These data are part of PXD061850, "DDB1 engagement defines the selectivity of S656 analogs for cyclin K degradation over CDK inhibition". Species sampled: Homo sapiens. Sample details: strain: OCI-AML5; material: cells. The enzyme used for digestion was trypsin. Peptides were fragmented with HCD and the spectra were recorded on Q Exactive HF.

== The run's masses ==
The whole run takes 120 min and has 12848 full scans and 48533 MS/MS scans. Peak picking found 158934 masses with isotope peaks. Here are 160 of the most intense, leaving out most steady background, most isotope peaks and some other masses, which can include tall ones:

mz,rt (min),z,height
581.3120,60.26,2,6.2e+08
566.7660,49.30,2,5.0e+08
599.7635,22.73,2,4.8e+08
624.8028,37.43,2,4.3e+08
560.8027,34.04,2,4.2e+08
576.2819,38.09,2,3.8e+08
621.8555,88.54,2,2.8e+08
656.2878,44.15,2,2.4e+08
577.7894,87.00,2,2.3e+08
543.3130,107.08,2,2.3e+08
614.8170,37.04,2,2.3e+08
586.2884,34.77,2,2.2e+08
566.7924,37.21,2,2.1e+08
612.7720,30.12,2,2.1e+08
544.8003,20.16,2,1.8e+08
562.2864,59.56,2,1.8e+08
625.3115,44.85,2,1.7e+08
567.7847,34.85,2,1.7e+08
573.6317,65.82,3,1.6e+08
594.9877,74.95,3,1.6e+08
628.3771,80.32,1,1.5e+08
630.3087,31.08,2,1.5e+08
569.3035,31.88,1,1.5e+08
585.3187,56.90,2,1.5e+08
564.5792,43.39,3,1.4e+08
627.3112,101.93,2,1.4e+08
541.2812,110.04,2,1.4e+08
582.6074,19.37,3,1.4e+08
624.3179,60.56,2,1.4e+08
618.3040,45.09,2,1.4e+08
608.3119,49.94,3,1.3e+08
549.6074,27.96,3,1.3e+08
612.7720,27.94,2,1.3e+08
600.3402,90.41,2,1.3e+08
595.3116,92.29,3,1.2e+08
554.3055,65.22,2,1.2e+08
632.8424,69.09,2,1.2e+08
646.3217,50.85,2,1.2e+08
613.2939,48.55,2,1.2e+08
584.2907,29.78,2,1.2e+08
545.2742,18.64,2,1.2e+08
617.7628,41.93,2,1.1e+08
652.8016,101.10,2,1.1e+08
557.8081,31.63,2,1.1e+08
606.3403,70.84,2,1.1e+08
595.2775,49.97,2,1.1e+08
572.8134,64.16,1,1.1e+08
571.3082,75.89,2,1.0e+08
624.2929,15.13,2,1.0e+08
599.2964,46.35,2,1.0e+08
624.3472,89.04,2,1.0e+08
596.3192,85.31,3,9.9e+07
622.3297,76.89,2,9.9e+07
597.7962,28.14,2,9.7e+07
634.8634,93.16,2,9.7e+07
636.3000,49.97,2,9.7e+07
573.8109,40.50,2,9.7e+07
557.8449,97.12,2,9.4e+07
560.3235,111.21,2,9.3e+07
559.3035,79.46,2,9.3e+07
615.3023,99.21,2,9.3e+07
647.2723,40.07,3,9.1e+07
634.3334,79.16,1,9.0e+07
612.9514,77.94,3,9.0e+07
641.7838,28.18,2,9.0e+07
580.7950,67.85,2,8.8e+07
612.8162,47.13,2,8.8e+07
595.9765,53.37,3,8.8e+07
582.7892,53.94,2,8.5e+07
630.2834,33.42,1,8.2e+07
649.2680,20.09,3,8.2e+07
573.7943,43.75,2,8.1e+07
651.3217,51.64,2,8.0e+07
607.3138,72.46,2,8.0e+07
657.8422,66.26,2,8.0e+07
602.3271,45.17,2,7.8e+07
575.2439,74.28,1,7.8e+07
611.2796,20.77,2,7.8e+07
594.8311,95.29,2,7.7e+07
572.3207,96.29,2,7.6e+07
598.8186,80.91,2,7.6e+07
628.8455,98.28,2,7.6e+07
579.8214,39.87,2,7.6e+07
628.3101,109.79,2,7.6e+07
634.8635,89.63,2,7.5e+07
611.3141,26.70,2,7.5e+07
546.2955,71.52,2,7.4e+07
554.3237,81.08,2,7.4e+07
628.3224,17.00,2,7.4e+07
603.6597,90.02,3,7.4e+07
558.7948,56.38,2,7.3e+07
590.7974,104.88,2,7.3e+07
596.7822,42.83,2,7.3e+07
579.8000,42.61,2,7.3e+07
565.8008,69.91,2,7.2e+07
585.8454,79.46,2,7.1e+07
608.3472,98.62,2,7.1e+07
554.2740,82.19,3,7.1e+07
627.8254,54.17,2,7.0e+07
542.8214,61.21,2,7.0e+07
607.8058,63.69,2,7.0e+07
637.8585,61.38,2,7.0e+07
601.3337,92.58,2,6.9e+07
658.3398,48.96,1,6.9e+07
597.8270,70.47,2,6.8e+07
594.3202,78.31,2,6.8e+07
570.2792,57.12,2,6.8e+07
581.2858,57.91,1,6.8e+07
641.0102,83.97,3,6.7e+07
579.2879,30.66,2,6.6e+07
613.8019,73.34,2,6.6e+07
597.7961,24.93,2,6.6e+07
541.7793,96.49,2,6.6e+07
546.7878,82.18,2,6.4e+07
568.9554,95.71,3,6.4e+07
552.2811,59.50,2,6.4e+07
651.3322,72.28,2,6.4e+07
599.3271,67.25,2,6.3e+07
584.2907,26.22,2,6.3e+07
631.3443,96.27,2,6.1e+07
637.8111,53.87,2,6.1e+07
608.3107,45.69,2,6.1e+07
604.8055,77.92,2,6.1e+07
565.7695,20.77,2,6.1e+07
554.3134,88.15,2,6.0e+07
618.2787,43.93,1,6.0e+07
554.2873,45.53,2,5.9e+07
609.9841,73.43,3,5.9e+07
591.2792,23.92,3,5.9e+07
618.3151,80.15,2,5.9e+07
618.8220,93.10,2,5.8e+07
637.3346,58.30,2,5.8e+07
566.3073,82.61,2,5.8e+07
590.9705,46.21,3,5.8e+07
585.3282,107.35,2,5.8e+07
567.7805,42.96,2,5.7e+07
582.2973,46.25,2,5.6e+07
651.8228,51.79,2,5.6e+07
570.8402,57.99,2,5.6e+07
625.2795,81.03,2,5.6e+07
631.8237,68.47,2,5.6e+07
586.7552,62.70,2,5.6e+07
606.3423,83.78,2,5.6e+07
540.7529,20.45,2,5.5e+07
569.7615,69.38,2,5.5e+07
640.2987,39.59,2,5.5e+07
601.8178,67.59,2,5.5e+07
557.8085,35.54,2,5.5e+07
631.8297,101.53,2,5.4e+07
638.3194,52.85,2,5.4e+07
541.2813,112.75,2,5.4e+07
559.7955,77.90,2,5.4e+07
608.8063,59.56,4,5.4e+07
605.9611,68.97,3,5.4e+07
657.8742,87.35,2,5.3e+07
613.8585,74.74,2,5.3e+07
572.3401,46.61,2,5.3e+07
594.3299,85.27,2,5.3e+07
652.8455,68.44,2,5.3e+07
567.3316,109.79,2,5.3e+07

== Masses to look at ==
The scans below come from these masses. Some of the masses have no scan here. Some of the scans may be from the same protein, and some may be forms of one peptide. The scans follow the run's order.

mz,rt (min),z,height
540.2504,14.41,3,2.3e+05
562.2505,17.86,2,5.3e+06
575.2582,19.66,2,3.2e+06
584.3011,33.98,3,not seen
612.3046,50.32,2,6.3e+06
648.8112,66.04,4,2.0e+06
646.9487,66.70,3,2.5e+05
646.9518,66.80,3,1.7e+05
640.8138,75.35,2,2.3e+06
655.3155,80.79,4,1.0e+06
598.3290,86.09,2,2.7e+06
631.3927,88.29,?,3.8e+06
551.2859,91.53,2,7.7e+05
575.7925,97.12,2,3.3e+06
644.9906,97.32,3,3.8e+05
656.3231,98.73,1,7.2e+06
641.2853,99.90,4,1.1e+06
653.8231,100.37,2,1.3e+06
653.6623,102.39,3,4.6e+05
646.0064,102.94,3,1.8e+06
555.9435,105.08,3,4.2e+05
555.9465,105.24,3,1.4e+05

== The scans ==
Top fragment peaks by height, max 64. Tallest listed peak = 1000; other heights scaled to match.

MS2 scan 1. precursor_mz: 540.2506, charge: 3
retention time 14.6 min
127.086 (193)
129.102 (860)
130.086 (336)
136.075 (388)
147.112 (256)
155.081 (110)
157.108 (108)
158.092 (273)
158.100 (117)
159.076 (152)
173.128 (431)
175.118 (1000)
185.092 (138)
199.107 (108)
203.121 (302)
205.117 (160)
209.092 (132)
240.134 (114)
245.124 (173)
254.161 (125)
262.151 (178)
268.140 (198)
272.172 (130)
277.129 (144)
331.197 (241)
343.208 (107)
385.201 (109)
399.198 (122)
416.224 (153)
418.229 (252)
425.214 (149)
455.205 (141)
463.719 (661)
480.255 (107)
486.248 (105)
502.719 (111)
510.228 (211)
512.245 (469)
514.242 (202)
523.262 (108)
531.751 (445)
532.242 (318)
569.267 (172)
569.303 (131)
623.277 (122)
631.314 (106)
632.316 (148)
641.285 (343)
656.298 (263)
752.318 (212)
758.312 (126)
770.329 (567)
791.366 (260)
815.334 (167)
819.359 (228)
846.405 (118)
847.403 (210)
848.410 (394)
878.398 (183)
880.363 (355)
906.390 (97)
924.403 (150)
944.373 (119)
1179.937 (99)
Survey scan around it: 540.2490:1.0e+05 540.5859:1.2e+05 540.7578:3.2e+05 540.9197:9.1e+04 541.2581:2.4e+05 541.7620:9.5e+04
Ions assigned: y1-H2O (129.102); y1-NH3 (130.086); y1 (147.112); b2 (254.161); y3 (331.197); b3 (385.201); y4 (418.229); a4 (486.248); b4 (514.242); b6 (758.312); b7 (815.334); b8 (944.373)
Proposed sequence: RPMEEDGEEKSPSK, 0.90
From: Interleukin enhancer-binding factor 3 (ILF3, Q12906)

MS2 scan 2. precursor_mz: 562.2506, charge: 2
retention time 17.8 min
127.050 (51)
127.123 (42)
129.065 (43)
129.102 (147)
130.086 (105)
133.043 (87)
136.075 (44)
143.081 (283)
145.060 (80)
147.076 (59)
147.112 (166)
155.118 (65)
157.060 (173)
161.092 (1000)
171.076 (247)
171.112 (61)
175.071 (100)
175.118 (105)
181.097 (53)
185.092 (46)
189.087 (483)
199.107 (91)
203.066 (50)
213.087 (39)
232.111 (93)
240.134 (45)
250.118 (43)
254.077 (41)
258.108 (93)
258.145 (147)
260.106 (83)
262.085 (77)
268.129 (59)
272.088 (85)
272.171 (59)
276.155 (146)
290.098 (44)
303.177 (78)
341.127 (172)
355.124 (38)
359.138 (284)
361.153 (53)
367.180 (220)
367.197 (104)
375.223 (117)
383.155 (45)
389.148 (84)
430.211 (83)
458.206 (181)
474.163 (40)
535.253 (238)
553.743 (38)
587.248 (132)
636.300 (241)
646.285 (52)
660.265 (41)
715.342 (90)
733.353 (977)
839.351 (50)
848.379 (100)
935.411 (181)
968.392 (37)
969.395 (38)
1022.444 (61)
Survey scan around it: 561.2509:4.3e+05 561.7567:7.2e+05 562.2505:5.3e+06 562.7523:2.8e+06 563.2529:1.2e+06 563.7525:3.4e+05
Ions assigned: y1-H2O (129.102); y1-NH3 (130.086); imm. C(cam) (133.043); internal-SS-CO (147.076); y1 (147.112); internal-SS-H2O (157.060); a2 (161.092); b2-H2O (171.076); internal-PT-CO (171.112); internal-SS (175.071); internal-PT-H2O (181.097); internal-DP-CO (185.092); b2 (189.087); internal-PT (199.107); internal-SD (203.066); internal-DP (213.087); internal-C(+57.02)V-CO (232.111); b3-H2O (258.108); y2-H2O (258.145); internal-C(+57.02)V (260.106); internal-TC(+57.02) (262.085); internal-SSD-H2O (272.088); y2 (276.155); internal-SSD (290.098); internal-PTC(+57.02)-H2O (341.127); internal-PTC(+57.02) (359.138); internal-TC(+57.02)V (361.153); y6^2 (367.180); y3 (375.223); internal-C(+57.02)VE (389.148); internal-PTC(+57.02)V (458.206); internal-DPTC(+57.02) (474.163); y4 (535.253); internal-PTC(+57.02)VE (587.248); y5 (636.300); y6-H2O (715.342); y6 (733.353); y7 (848.379); y8 (935.411); y9 (1022.444)
Proposed sequence: TSSDPTC(+57.02)VEK, 0.99
From: Exportin-1 (XPO1, O14980)

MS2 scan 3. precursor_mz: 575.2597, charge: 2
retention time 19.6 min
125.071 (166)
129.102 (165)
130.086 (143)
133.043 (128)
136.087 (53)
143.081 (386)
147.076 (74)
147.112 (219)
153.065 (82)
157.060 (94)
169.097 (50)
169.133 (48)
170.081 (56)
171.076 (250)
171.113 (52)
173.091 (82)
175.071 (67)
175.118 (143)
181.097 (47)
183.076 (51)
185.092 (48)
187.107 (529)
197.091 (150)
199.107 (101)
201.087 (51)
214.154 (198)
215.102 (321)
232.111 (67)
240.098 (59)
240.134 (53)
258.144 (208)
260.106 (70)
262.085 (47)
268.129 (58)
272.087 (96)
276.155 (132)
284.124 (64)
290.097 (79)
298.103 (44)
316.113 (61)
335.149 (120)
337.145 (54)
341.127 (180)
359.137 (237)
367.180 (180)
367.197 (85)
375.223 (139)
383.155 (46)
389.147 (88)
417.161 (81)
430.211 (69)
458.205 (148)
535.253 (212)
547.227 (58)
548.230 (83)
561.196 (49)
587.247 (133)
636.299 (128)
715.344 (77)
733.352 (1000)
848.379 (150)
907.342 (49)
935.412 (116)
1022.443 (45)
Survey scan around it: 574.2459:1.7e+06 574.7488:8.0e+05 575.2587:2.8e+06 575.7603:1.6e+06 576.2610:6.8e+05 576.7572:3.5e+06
Compared with scan 2, this peptide measures about 26.02 Da heavier. Recurring here: scan 2's y3, y4, y5, y6, y6^2, y7, y8 and y9. Shifted by that mass: that scan's b2 to 215.102.
Ions assigned: y1-H2O (129.102); y1-NH3 (130.086); imm. C(cam) (133.043); internal-SS-CO (147.076); y1 (147.112); internal-SS-H2O (157.060); internal-PT-CO (171.113); internal-SS (175.071); internal-PT-H2O (181.097); a2 (187.107); b2-H2O (197.091); internal-PT (199.107); b2 (215.102); internal-C(+57.02)V-CO (232.111); y2-H2O (258.144); internal-C(+57.02)V (260.106); internal-TC(+57.02) (262.085); internal-SSD-H2O (272.087); y2 (276.155); b3-H2O (284.124); internal-SSD (290.097); internal-PTC(+57.02)-H2O (341.127); internal-PTC(+57.02) (359.137); y6^2 (367.180); y3 (375.223); internal-C(+57.02)VE (389.147); b4 (417.161); internal-PTC(+57.02)V (458.205); y4 (535.253); internal-PTC(+57.02)VE (587.247); y5 (636.299); y6-H2O (715.344); y6 (733.352); y7 (848.379); y8 (935.412); y9 (1022.443)
Proposed sequence: (+26.02)-TSSDPTC(+57.02)VEK, 0.90
From: Exportin-1 (XPO1, O14980)

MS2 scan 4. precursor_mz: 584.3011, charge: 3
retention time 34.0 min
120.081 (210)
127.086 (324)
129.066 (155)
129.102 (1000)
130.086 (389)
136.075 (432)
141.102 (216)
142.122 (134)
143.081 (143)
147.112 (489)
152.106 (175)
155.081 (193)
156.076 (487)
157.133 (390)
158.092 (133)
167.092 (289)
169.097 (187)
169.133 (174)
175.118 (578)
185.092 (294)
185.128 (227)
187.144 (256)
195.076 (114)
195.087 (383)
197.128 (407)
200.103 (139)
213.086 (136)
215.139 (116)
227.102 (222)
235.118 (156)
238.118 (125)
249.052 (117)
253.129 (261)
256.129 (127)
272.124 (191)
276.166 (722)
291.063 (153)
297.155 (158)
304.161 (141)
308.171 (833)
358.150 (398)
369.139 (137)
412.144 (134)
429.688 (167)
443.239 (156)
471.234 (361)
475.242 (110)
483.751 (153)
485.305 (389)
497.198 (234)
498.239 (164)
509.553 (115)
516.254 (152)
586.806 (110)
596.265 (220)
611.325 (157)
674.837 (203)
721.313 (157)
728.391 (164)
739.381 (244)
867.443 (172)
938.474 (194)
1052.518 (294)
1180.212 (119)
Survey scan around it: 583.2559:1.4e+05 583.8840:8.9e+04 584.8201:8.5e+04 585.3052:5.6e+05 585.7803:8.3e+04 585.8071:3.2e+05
Ions assigned: y1-NH3 (158.092); y1 (175.118); a2 (187.144); b2-H2O (197.128); b2 (215.139); y2 (304.161); y3 (498.239); y4 (611.325); y11^2 (674.837); y5 (739.381); y6 (867.443); y7 (938.474); y8 (1052.518)
Proposed sequence: LTTSPAQNAQQLH(+57.02)ER, 0.75; or another sequence or form, 0.25
From: Engulfment and cell motility protein 1 (ELMO1, Q92556), if the peptide is right

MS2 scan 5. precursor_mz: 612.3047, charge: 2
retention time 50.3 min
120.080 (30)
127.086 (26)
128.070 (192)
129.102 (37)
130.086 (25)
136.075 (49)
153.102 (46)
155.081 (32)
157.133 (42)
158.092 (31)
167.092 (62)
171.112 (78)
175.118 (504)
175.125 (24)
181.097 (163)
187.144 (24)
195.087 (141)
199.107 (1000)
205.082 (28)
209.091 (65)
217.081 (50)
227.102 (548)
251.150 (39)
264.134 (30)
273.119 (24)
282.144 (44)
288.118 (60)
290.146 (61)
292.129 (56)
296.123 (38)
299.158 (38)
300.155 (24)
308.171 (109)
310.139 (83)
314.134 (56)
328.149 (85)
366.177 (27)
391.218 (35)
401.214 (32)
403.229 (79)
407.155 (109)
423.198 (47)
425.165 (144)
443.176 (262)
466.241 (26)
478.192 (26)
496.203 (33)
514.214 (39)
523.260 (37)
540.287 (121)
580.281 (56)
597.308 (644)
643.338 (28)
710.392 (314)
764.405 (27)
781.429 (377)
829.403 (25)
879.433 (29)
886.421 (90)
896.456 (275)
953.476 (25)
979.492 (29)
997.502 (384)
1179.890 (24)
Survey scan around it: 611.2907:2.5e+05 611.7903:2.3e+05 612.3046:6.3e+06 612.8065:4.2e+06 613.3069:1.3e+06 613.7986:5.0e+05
Ions assigned: a1 (128.070); y1-NH3 (158.092); internal-GH-CO (167.092); internal-IG (171.112); y1 (175.118); internal-GH (195.087); a2 (199.107); b2-H2O (209.091); internal-TD (217.081); b2 (227.102); internal-HL (251.150); y2-NH3 (273.119); internal-ATD (288.118); y2 (290.146); y5^2 (299.158); a3 (300.155); internal-IGH (308.171); b3-H2O (310.139); b3 (328.149); internal-HLD (366.177); y7^2 (391.218); y3 (403.229); internal-GHLD (423.198); b4-H2O (425.165); b4 (443.176); b5-H2O (496.203); b5 (514.214); y4-NH3 (523.260); y4 (540.287); y5-NH3 (580.281); y5 (597.308); y6 (710.392); y7-NH3 (764.405); y7 (781.429); y8-NH3 (879.433); y8 (896.456); y9-H2O (979.492); y9 (997.502)
Proposed sequence: (+26.02)-EATDAIGHLDR, 0.85; or another sequence or form, 0.15
From: Interleukin enhancer-binding factor 3 (ILF3, Q12906)

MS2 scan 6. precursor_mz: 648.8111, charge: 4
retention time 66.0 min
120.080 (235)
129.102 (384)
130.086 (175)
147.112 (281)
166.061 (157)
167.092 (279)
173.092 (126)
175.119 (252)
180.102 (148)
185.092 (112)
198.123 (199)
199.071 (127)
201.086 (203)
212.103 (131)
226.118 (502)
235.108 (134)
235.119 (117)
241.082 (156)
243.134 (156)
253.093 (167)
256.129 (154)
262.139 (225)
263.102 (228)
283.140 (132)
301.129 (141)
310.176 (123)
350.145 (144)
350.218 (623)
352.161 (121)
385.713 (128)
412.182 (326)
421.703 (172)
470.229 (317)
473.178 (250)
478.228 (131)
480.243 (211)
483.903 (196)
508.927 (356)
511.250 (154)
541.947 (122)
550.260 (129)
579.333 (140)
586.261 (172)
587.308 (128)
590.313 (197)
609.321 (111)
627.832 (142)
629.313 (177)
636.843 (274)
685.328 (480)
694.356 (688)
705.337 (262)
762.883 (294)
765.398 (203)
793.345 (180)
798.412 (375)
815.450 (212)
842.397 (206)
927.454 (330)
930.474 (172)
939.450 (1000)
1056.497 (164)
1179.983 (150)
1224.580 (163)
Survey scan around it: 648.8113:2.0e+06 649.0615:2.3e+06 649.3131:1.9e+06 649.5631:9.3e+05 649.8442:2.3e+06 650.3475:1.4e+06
Ions assigned: y1-H2O (129.102); y1-NH3 (130.086); y1 (147.112); y2 (262.139); internal-PQG (283.140); internal-PHD (350.145); b3 (350.218); internal-PQGE (412.182); y7^2 (421.703); y8^2 (470.229); internal-HYGD (473.178); y13^3 (483.903); y9-NH3^2 (511.250); internal-PHDSL (550.260); y5 (590.313); b6 (685.328); y6 (705.337); b7 (798.412); y7 (842.397); b8 (927.454); y8 (939.450); b9 (1056.497); y11 (1224.580)
Proposed sequence: VLHYGDLEESPQGEVPHDSLQDK, 0.99
From: Engulfment and cell motility protein 1 (ELMO1, Q92556)

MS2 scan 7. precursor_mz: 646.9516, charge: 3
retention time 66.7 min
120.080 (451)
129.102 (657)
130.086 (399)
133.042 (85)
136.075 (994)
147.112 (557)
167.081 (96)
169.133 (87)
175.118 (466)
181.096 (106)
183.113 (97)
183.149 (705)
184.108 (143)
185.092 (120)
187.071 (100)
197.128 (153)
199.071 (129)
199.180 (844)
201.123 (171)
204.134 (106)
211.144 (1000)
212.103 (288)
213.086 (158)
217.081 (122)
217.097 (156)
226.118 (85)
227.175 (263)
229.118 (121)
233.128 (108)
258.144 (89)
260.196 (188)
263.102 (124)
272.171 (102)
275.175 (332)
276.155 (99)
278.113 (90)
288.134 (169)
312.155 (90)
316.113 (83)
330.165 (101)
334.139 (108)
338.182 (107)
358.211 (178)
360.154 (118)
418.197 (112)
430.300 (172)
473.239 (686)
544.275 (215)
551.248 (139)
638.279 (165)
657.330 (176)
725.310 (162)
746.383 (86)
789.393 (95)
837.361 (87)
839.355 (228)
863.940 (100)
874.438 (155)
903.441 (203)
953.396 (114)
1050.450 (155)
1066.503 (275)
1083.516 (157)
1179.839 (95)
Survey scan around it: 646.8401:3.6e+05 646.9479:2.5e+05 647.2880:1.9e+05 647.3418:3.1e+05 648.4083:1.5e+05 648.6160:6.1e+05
Ions assigned: imm. F (120.080); y1-H2O (129.102); y1-NH3 (130.086); y1 (147.112); a2 (183.149); b2 (211.144); y2-H2O (258.144); y2 (276.155); internal-DAE (316.113); internal-AFD (334.139); b3 (358.211); b4 (473.239); b5 (544.275); y5 (551.248); y6 (638.279); y7 (725.310); y8 (839.355); y9 (953.396); y10 (1050.450)
Proposed sequence: (+26.02)-IAFDAESEPNNSSGSMEK, 0.90
From: Engulfment and cell motility protein 1 (ELMO1, Q92556)

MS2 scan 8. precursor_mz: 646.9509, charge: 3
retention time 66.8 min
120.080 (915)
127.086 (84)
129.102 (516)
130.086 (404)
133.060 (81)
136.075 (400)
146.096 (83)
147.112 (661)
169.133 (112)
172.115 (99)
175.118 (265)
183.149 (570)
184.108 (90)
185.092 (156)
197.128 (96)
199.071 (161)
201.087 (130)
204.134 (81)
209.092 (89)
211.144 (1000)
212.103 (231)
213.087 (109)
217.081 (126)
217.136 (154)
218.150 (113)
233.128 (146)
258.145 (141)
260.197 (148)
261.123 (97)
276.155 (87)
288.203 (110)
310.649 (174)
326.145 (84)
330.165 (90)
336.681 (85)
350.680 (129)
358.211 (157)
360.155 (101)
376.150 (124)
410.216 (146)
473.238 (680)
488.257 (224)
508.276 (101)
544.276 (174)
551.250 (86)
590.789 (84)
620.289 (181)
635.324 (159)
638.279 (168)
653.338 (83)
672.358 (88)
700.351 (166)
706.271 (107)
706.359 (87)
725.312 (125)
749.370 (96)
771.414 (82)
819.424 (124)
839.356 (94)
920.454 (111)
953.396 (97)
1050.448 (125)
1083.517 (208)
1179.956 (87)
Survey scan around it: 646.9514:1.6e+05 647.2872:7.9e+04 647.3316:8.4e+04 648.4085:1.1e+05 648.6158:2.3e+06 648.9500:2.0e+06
Same precursor as scan 7 and at about the same time. Recurring here: that scan's y1, y2, y5, y6, y7, y8, y9 and y10.
Ions assigned: imm. F (120.080); y1-H2O (129.102); y1-NH3 (130.086); y1 (147.112); a2 (183.149); internal-PN-CO (184.108); internal-ES-H2O (199.071); internal-AE (201.087); b2 (211.144); internal-PN (212.103); internal-ES (217.081); y2-H2O (258.145); y2 (276.155); internal-PNN (326.145); b3 (358.211); b4 (473.238); b5 (544.276); y5 (551.250); y6 (638.279); y7 (725.312); y8 (839.356); y9 (953.396); y10 (1050.448)
Proposed sequence: (+26.02)-IAFDAESEPNNSSGSMEK, 0.90
From: Engulfment and cell motility protein 1 (ELMO1, Q92556)

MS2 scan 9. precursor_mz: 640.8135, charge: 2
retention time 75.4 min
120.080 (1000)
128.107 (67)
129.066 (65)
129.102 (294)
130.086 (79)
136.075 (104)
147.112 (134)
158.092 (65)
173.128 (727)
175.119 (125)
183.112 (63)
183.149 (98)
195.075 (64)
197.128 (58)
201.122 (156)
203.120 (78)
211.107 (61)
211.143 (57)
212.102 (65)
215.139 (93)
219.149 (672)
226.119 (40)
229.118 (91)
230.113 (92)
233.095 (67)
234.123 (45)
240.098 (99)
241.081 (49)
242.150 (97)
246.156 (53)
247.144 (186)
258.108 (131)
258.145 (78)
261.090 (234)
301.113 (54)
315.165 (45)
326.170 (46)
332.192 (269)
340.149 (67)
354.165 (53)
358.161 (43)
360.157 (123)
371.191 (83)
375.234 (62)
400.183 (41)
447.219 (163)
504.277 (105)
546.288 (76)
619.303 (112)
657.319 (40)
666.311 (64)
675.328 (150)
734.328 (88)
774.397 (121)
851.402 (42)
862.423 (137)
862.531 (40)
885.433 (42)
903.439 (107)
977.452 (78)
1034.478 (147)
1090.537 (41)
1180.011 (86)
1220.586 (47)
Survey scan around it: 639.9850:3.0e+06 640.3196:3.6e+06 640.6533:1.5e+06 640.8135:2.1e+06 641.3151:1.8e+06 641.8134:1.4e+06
Ions assigned: imm. F (120.080); y1-H2O (129.102); y1-NH3 (130.086); y1 (147.112); internal-EV-H2O (211.107); a2 (219.149); internal-EV (229.118); internal-ME-CO (233.095); b2 (247.144); y2-NH3 (258.145); internal-ME (261.090); internal-DGQ (301.113); y3-NH3 (315.165); y3 (332.192); internal-EVE-H2O (340.149); internal-EVE (358.161); internal-VME (360.157); internal-VDGQ (400.183); y4 (447.219); y5 (546.288); y6-H2O (657.319); y6 (675.328); y7 (774.397); y8-H2O (885.433); y8 (903.439); y9 (1034.478)
Proposed sequence: FVMEVEVDGQK, 0.99
From: Interleukin enhancer-binding factor 3 (ILF3, Q12906) (or a close relative)
Probably mixed in: SIQEIQELDKDDESLR [z=3] - y1 (175.119); b2 (201.122); y3 (375.234); y4 (504.277); y5 (619.303); y6 (734.328); y7 (862.423); y8 (977.452); y9 (1090.537)

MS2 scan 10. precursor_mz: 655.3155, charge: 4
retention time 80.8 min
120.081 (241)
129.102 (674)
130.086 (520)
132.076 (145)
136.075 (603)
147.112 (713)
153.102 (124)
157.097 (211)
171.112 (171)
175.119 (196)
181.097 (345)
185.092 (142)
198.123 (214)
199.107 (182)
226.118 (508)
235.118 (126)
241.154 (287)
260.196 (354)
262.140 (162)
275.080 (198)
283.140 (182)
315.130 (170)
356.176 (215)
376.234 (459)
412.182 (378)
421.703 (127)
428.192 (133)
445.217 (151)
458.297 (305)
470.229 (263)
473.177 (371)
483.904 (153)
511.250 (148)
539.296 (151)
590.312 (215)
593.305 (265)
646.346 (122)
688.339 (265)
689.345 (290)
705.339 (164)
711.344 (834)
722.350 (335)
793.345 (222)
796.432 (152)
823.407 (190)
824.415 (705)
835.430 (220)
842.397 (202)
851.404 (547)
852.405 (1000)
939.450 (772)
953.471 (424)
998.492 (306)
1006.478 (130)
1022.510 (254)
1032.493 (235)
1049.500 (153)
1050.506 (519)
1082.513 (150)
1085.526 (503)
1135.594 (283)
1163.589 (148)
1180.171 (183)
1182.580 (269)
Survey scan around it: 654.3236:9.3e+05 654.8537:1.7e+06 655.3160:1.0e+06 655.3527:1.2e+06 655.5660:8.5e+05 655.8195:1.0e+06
Relative to scan 6, this peptide measures about 26.02 Da heavier. The peaks in common include scan 6's y2, y5, y6, y7, y7^2, y8, y8^2 and y13^3. Moved by the same mass: scan 6's b3 to 376.234, b6 to 711.344, b8 to 953.471, b9 to 1082.513.
Ions assigned: y1-H2O (129.102); y1-NH3 (130.086); imm. Y (136.075); y1 (147.112); y2 (262.140); internal-PQG (283.140); internal-QGE (315.130); b6^2 (356.176); b3 (376.234); internal-PQGE (412.182); y7^2 (421.703); y8^2 (470.229); internal-HYGD (473.177); y13^3 (483.904); y9-NH3^2 (511.250); b4 (539.296); y5 (590.312); y6 (705.339); b6 (711.344); y7 (842.397); y8 (939.450); b8 (953.471); b9 (1082.513)
Proposed sequence: (+26.02)-VLHYGDLEESPQGEVPHDSLQDK, 0.85; or another sequence or form, 0.15
From: Engulfment and cell motility protein 1 (ELMO1, Q92556)

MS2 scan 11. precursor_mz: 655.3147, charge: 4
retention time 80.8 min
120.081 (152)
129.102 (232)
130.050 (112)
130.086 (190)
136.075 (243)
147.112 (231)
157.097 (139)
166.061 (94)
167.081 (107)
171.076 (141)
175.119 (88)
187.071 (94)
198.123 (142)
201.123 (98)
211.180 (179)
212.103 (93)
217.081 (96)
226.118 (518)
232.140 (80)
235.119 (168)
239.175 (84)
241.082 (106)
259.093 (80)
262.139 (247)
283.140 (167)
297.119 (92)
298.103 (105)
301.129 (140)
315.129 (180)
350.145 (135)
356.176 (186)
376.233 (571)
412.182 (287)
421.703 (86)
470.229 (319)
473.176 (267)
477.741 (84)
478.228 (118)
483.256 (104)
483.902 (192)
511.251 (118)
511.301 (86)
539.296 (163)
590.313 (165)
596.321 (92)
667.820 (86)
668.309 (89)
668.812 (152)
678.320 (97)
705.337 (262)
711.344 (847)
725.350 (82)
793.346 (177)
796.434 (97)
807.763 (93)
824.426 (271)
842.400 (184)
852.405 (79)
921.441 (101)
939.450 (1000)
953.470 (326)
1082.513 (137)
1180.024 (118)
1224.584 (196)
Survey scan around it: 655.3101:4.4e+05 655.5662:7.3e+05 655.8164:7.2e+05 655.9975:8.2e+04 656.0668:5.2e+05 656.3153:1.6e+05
Same precursor as scan 10 and at about the same time. The peaks in common include scan 10's y2, y5, y6, y7, y7^2, y8, y8^2 and y13^3.
Ions assigned: y1-H2O (129.102); y1-NH3 (130.086); imm. Y (136.075); y1 (147.112); internal-GE (187.071); internal-PQ-CO (198.123); internal-SL (201.123); a2 (211.180); internal-ES (217.081); internal-PQ (226.118); internal-PH (235.119); b2 (239.175); internal-EE-H2O (241.082); internal-EE (259.093); y2 (262.139); internal-PQG (283.140); internal-QGE-H2O (297.119); internal-HY (301.129); internal-QGE (315.129); internal-PHD (350.145); b6^2 (356.176); b3 (376.233); internal-PQGE (412.182); y7^2 (421.703); y8^2 (470.229); internal-HYGD (473.176); y13^3 (483.902); y9-NH3^2 (511.251); a4 (511.301); b4 (539.296); y5 (590.313); b5 (596.321); y12-H2O^2 (667.820); y12-NH3^2 (668.309); internal-PHDSLQ (678.320); y6 (705.337); b6 (711.344); y13^2 (725.350); a7 (796.434); b7 (824.426); y7 (842.400); y8-H2O (921.441); y8 (939.450); b8 (953.470); b9 (1082.513); y11 (1224.584)
Proposed sequence: (+26.02)-VLHYGDLEESPQGEVPHDSLQDK, 0.85; or another sequence or form, 0.15
From: Engulfment and cell motility protein 1 (ELMO1, Q92556)

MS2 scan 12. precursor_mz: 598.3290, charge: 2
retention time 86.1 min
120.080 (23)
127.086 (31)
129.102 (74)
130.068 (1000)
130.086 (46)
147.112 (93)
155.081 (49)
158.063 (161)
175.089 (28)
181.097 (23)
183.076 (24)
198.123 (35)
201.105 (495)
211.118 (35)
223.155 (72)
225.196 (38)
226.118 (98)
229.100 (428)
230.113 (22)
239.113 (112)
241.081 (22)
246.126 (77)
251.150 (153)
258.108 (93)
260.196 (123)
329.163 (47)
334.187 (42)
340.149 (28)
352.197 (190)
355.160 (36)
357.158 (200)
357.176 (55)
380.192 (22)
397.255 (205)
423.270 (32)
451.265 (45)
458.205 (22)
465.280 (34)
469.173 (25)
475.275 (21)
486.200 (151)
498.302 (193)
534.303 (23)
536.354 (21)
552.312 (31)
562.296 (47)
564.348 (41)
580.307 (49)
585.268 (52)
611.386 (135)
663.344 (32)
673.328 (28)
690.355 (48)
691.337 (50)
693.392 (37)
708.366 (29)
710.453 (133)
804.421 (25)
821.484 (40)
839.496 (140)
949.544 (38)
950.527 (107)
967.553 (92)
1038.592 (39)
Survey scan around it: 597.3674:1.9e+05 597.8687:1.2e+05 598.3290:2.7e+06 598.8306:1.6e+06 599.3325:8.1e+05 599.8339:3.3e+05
Ions assigned: y1-H2O (129.102); a1 (130.068); y1-NH3 (130.086); y1 (147.112); b1 (158.063); a2 (201.105); internal-TH-CO (211.118); internal-HL-CO (223.155); b2 (229.100); internal-QE-CO (230.113); internal-TH (239.113); internal-HL (251.150); internal-QE (258.108); y2 (260.196); a3 (329.163); internal-LTH-H2O (334.187); internal-LTH (352.197); b3 (357.158); internal-QEV (357.176); y3 (397.255); internal-VLTH (451.265); a4 (458.205); internal-LTHL (465.280); b4-NH3 (469.173); y8-H2O^2 (475.275); b4 (486.200); y4 (498.302); b5 (585.268); y5 (611.386); y6 (710.453); y7-H2O (821.484); y7 (839.496); y8-H2O (949.544); y8-NH3 (950.527); y8 (967.553); y9 (1038.592)
Proposed sequence: (+26.02)-MAQEVLTHLK, 0.85; or another sequence or form, 0.15
From: Exportin-1 (XPO1, O14980)

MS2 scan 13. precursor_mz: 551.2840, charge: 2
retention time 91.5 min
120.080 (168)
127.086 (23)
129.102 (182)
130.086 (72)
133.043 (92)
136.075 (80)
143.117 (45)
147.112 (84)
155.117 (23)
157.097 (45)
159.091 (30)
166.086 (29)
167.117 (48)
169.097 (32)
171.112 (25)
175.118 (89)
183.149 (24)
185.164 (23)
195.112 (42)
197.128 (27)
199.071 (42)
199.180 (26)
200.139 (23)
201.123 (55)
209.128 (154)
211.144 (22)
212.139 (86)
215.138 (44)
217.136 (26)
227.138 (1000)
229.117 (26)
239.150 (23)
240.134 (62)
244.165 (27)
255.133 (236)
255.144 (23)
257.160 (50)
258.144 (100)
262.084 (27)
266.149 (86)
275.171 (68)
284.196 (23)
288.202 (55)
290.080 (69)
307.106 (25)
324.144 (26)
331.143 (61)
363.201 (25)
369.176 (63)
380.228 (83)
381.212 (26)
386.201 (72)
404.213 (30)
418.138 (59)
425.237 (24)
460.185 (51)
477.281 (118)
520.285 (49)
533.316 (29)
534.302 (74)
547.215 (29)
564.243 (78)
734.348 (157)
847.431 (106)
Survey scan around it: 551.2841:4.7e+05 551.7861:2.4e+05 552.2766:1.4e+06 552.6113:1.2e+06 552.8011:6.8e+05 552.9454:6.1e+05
Ions assigned: y1-H2O (129.102); y1-NH3 (130.086); imm. C(cam) (133.043); internal-LG-CO (143.117); y1 (147.112); internal-LG (171.112); a2 (227.138); b2 (255.133); y2-H2O (257.160); y2-NH3 (258.144); internal-C(+57.02)E-CO (262.084); y2 (275.171); internal-LLG (284.196); internal-C(+57.02)E (290.080); internal-GLC(+57.02) (331.143); y3-H2O (386.201); y3 (404.213); internal-C(+57.02)EQ (418.138); b4 (425.237); internal-GLC(+57.02)E (460.185); y4-NH3 (547.215); y4 (564.243); y6 (734.348); y7 (847.431)
Proposed sequence: (+26.02)-DLLGLC(+57.02)EQK, 0.85; or another sequence or form, 0.15
From: Exportin-1 (XPO1, O14980)

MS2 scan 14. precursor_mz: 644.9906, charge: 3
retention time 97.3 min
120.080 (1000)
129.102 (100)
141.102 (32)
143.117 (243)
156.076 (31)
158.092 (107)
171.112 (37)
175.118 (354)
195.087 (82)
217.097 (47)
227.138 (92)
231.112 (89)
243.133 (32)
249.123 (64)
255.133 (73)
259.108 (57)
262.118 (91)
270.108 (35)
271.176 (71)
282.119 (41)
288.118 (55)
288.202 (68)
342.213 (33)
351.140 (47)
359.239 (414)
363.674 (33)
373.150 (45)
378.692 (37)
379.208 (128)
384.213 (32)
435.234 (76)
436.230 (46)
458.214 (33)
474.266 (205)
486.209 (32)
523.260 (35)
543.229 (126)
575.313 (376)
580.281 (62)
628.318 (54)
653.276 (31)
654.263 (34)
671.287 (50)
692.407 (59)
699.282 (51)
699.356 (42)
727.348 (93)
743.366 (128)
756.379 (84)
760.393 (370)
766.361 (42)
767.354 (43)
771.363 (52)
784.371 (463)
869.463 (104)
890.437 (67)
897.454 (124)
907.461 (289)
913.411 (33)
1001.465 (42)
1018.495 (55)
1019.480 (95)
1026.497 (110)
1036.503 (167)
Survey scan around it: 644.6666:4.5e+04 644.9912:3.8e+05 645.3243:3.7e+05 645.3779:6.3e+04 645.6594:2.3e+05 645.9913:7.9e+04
Ions assigned: imm. F (120.080); internal-GI-CO (143.117); y1-NH3 (158.092); internal-GI (171.112); y1 (175.118); internal-HG (195.087); internal-IE (243.133); internal-FN (262.118); internal-ATD-H2O (270.108); y2-NH3 (271.176); internal-HGS (282.119); internal-ATD (288.118); y2 (288.202); y3-NH3 (342.213); y3 (359.239); b3 (379.208); b4 (436.230); y4 (474.266); b5 (523.260); y5 (575.313); b6 (580.281); a7 (699.356); b7 (727.348); y7-NH3 (743.366); a8 (756.379); y7 (760.393); b8-H2O (766.361); b8 (784.371); a9 (869.463); y8-NH3 (890.437); b9 (897.454); y8 (907.461); y9-H2O (1018.495); y9-NH3 (1019.480); b10 (1026.497); y9 (1036.503)
Proposed sequence: IQHGSGFGIEFNATDALR, 0.99
From: TIP41-like protein (TIPRL, O75663)

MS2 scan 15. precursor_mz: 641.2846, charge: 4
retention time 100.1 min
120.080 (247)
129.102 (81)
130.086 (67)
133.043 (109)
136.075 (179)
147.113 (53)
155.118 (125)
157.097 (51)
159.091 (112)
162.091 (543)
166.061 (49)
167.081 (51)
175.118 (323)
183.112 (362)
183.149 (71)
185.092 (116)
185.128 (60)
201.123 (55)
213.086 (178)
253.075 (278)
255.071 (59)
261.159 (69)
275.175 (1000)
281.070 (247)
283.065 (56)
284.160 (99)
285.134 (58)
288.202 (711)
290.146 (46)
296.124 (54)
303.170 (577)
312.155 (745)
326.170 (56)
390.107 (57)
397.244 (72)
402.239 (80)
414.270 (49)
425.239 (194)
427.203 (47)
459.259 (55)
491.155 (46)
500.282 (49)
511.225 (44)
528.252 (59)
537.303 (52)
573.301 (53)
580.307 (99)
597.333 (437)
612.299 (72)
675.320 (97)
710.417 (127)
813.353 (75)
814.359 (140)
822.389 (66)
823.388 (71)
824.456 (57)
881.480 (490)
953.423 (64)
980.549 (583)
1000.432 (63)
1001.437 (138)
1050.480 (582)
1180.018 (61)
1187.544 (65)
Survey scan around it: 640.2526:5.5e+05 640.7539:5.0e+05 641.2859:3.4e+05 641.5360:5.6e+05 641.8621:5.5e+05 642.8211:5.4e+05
Ions assigned: imm. F (120.080); imm. C(cam) (133.043); a2 (155.118); y1 (175.118); b2 (183.112); a3 (284.160); y2 (290.146); b3 (312.155); internal-C(+57.02)ND (390.107); a4 (397.244); b4 (425.239); y3 (427.203); internal-TC(+57.02)ND (491.155); y4-NH3 (511.225); y4 (528.252); y5 (675.320); y6 (822.389); y7 (953.423); y8 (1050.480); y9 (1187.544)
Proposed sequence: (+26.02)-VGELPSETC(+57.02)NDFHPMFFTHDR, 0.90
From: Engulfment and cell motility protein 1 (ELMO1, Q92556)

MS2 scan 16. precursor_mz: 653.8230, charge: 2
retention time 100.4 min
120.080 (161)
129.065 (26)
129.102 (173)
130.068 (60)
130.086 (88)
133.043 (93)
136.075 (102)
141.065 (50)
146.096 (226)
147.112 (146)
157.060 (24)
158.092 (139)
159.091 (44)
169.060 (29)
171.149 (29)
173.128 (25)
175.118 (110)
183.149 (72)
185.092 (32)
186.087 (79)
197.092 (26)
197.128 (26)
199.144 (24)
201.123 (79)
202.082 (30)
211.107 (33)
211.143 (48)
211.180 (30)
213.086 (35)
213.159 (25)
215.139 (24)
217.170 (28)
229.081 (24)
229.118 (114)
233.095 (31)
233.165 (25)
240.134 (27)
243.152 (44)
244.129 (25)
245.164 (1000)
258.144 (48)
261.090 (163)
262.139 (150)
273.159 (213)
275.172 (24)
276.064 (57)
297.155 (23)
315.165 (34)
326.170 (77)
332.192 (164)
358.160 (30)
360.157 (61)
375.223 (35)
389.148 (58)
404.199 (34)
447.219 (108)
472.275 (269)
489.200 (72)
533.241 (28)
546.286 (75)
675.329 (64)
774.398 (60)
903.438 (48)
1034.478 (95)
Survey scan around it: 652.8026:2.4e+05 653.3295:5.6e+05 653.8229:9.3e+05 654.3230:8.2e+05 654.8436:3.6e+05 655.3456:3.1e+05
Against scan 9, this peptide measures about 26.02 Da heavier. The peaks in common include scan 9's y1, y3, y4, y5, y6, y7, y8 and y9. Moved by the same mass: scan 9's b2 to 273.159.
Ions assigned: imm. F (120.080); y1-H2O (129.102); y1-NH3 (130.086); a1 (146.096); y1 (147.112); internal-GQ-CO (158.092); internal-GQ (186.087); internal-EV-CO (201.123); internal-EV-H2O (211.107); internal-EV (229.118); internal-ME-CO (233.095); a2 (245.164); y2-NH3 (258.144); internal-ME (261.090); b2 (273.159); y2 (275.172); y3-NH3 (315.165); y3 (332.192); internal-EVE (358.160); internal-VME (360.157); b3 (404.199); y4 (447.219); internal-MEVE (489.200); b4 (533.241); y5 (546.286); y6 (675.329); y7 (774.398); y8 (903.438); y9 (1034.478)
Proposed sequence: (+26.02)-FVMEVEVDGQK, 0.85; or another sequence or form, 0.15
From: Interleukin enhancer-binding factor 3 (ILF3, Q12906) (or a close relative)

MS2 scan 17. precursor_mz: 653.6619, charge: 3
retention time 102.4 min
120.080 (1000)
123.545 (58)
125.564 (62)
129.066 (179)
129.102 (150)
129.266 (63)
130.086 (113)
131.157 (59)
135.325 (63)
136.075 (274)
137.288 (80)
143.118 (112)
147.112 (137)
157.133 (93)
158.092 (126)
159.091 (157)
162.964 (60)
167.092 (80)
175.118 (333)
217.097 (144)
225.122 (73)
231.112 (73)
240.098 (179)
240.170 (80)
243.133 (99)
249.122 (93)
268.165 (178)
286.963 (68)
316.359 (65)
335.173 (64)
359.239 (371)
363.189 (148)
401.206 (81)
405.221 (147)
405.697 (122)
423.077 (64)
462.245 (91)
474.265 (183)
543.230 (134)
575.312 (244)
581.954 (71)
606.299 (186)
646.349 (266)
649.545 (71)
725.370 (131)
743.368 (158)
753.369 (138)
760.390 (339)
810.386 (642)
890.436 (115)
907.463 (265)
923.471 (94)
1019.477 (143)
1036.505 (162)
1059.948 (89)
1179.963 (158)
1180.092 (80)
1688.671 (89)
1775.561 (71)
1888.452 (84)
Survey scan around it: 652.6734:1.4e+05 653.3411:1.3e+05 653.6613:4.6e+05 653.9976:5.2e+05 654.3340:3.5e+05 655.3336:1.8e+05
Relative to scan 14, the neutral mass is about 26.01 Da heavier. Recurring here: scan 14's y1, y3, y4, y5, y7, y8 and y9. Moved by the same mass: scan 14's b3 to 405.221, b4 to 462.245, b6 to 606.299, b7 to 753.369, b8 to 810.386.
Ions assigned: imm. F (120.080); y1-NH3 (158.092); y1 (175.118); internal-IE-H2O (225.122); a2 (240.170); internal-IE (243.133); b2 (268.165); y3 (359.239); b3 (405.221); b8^2 (405.697); b4 (462.245); y4 (474.265); y5 (575.312); b6 (606.299); y6 (646.349); a7 (725.370); b7 (753.369); y7 (760.390); b8 (810.386); y8-NH3 (890.436); y8 (907.463); b9 (923.471); y9-NH3 (1019.477); y9 (1036.505)
Proposed sequence: (+26.02)-IQHGSGFGIEFNATDALR, 0.90
From: TIP41-like protein (TIPRL, O75663)

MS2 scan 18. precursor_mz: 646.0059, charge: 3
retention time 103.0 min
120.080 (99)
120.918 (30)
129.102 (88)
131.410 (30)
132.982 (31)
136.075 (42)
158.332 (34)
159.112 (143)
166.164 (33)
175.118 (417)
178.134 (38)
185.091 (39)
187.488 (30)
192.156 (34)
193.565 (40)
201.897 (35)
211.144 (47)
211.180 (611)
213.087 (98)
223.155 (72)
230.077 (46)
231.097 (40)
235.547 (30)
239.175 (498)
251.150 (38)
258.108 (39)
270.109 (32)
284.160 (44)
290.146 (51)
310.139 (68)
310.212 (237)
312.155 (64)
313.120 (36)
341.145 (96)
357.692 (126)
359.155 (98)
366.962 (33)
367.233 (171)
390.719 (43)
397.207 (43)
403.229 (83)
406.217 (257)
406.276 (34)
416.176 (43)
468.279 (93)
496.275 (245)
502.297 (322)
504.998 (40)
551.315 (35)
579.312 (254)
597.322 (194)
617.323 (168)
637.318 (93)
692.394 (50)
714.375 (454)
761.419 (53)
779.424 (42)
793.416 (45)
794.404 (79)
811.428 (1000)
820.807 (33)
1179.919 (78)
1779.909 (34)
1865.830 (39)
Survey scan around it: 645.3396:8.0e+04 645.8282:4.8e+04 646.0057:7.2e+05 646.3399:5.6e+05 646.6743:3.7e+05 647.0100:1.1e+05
Ions assigned: y1 (175.118); internal-DP-CO (185.091); a2 (211.180); internal-DP (213.087); internal-ND (230.077); internal-ET (231.097); b2 (239.175); internal-AGE (258.108); y2 (290.146); internal-DPP (310.139); b3 (310.212); internal-PDV (312.155); y6^2 (357.692); internal-AGET (359.155); b4 (367.233); y3 (403.229); y7^2 (406.217); internal-SVND (416.176); a5 (468.279); b5 (496.275); y4 (502.297); b6-H2O (579.312); b6 (597.322); y5 (617.323); internal-PPDVLD (637.318); b7-H2O (692.394); y6 (714.375); b8-H2O (779.424); y7-H2O (793.416); y7-NH3 (794.404); y7 (811.428)
Proposed sequence: (+26.02)-VLAGETLSVNDPPDVLDR, 0.90
From: Interleukin enhancer-binding factor 3 (ILF3, Q12906)

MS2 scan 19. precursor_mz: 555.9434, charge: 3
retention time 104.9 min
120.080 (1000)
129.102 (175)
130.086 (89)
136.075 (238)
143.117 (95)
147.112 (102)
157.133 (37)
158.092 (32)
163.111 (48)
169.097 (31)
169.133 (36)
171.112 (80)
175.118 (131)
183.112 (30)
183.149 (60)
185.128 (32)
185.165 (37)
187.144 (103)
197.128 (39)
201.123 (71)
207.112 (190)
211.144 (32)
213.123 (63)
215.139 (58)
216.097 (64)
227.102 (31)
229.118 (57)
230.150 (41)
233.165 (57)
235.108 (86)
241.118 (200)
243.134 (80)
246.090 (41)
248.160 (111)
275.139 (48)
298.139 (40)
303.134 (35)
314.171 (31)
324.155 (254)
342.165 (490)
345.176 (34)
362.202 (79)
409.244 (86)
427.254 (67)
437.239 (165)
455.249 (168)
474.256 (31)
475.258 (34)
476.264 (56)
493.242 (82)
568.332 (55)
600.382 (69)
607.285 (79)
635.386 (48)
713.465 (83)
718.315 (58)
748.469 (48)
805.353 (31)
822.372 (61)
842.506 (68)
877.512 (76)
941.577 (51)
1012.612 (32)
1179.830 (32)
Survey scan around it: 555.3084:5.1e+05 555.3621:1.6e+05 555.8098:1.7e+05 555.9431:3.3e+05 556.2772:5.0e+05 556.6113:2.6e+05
Ions assigned: imm. F (120.080); y1-H2O (129.102); y1-NH3 (130.086); y1 (147.112); internal-TI-CO (187.144); internal-TI-H2O (197.128); internal-FS-CO (207.112); a2 (213.123); internal-TI (215.139); internal-SQ (216.097); y2-H2O (230.150); internal-FS (235.108); b2 (241.118); internal-LE (243.134); internal-NM (246.090); y2 (248.160); a3 (314.171); b3-H2O (324.155); b3 (342.165); y3-NH3 (345.176); y3 (362.202); a4 (427.254); b4-H2O (437.239); b4 (455.249); y4 (493.242); b5 (568.332); y5 (607.285); y6-NH3 (718.315); y7-NH3 (805.353); y7 (822.372)
Proposed sequence: (+26.02)-VDTILEFSQNMNTK, 0.90
From: Exportin-1 (XPO1, O14980)

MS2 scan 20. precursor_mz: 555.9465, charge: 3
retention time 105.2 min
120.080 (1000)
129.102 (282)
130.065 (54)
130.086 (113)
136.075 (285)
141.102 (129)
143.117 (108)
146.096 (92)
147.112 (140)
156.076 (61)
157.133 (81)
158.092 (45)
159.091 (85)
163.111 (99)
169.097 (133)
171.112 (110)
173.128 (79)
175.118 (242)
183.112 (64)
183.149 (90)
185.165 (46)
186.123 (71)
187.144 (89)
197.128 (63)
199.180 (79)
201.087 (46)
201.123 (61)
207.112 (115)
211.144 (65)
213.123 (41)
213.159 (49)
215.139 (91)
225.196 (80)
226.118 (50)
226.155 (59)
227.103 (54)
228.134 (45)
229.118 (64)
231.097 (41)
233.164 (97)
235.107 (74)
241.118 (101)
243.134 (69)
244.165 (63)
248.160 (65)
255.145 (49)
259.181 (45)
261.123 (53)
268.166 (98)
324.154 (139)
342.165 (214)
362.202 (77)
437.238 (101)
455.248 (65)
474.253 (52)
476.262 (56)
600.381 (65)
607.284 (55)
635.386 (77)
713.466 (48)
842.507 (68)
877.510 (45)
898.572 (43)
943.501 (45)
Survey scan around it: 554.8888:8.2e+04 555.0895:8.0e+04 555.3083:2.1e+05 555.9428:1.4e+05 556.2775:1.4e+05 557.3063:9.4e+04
Same precursor as scan 19 and at about the same time. Recurring here: scan 19's b2, b3, b4, y1, y2, y3 and y5.
Ions assigned: imm. F (120.080); y1-H2O (129.102); y1-NH3 (130.086); y1 (147.112); a2 (213.123); b2 (241.118); y2 (248.160); b3-H2O (324.154); b3 (342.165); y3 (362.202); b4-H2O (437.238); b4 (455.248); y5 (607.284)
Proposed sequence: (+26.02)-VDTILEFSQNMNTK, 0.85; or another sequence or form, 0.15
From: Exportin-1 (XPO1, O14980)

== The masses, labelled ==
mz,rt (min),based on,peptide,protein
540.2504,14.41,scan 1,RPMEEDGEEKSPSK,ILF3
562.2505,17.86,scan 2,TSSDPTC(+57.02)VEK,XPO1
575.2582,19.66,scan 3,(+26.02)-TSSDPTC(+57.02)VEK,XPO1
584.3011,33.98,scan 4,LTTSPAQNAQQLH(+57.02)ER (uncertain),"ELMO1, if the peptide is right"
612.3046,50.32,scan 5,(+26.02)-EATDAIGHLDR,ILF3
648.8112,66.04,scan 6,VLHYGDLEESPQGEVPHDSLQDK,ELMO1
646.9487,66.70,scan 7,(+26.02)-IAFDAESEPNNSSGSMEK,ELMO1
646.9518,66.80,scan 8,(+26.02)-IAFDAESEPNNSSGSMEK,ELMO1
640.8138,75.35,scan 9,FVMEVEVDGQK,ILF3 (or a close relative)
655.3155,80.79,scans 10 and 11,(+26.02)-VLHYGDLEESPQGEVPHDSLQDK,ELMO1
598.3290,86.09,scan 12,(+26.02)-MAQEVLTHLK,XPO1
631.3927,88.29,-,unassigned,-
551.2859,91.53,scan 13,(+26.02)-DLLGLC(+57.02)EQK,XPO1
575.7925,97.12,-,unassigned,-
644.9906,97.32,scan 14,IQHGSGFGIEFNATDALR,TIPRL
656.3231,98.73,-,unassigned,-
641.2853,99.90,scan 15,(+26.02)-VGELPSETC(+57.02)NDFHPMFFTHDR,ELMO1
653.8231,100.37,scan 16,(+26.02)-FVMEVEVDGQK,ILF3 (or a close relative)
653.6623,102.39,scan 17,(+26.02)-IQHGSGFGIEFNATDALR,TIPRL
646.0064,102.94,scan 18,(+26.02)-VLAGETLSVNDPPDVLDR,ILF3
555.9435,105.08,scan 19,(+26.02)-VDTILEFSQNMNTK,XPO1
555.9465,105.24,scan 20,(+26.02)-VDTILEFSQNMNTK,XPO1

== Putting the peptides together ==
- Scans 1, 5, 9, 16 and 18: 4 peptides of Interleukin enhancer-binding factor 3 (ILF3, Q12906). These scans cover residues 183-200, 298-308, 372-385 and 555-565 of its 894 residues. 1 of the peptides could also come from a close relative.
- Scans 2, 3, 12, 13, 19 and 20: 4 peptides of Exportin-1 (XPO1, O14980). These scans cover residues 45-54, 63-76, 113-122 and 523-531 of its 1071 residues.
- Scans 6, 7, 8, 10, 11 and 15: 3 peptides of Engulfment and cell motility protein 1 (ELMO1, Q92556). These scans cover residues 330-347, 430-450 and 585-607 of its 727 residues. Scan 4 may belong here too.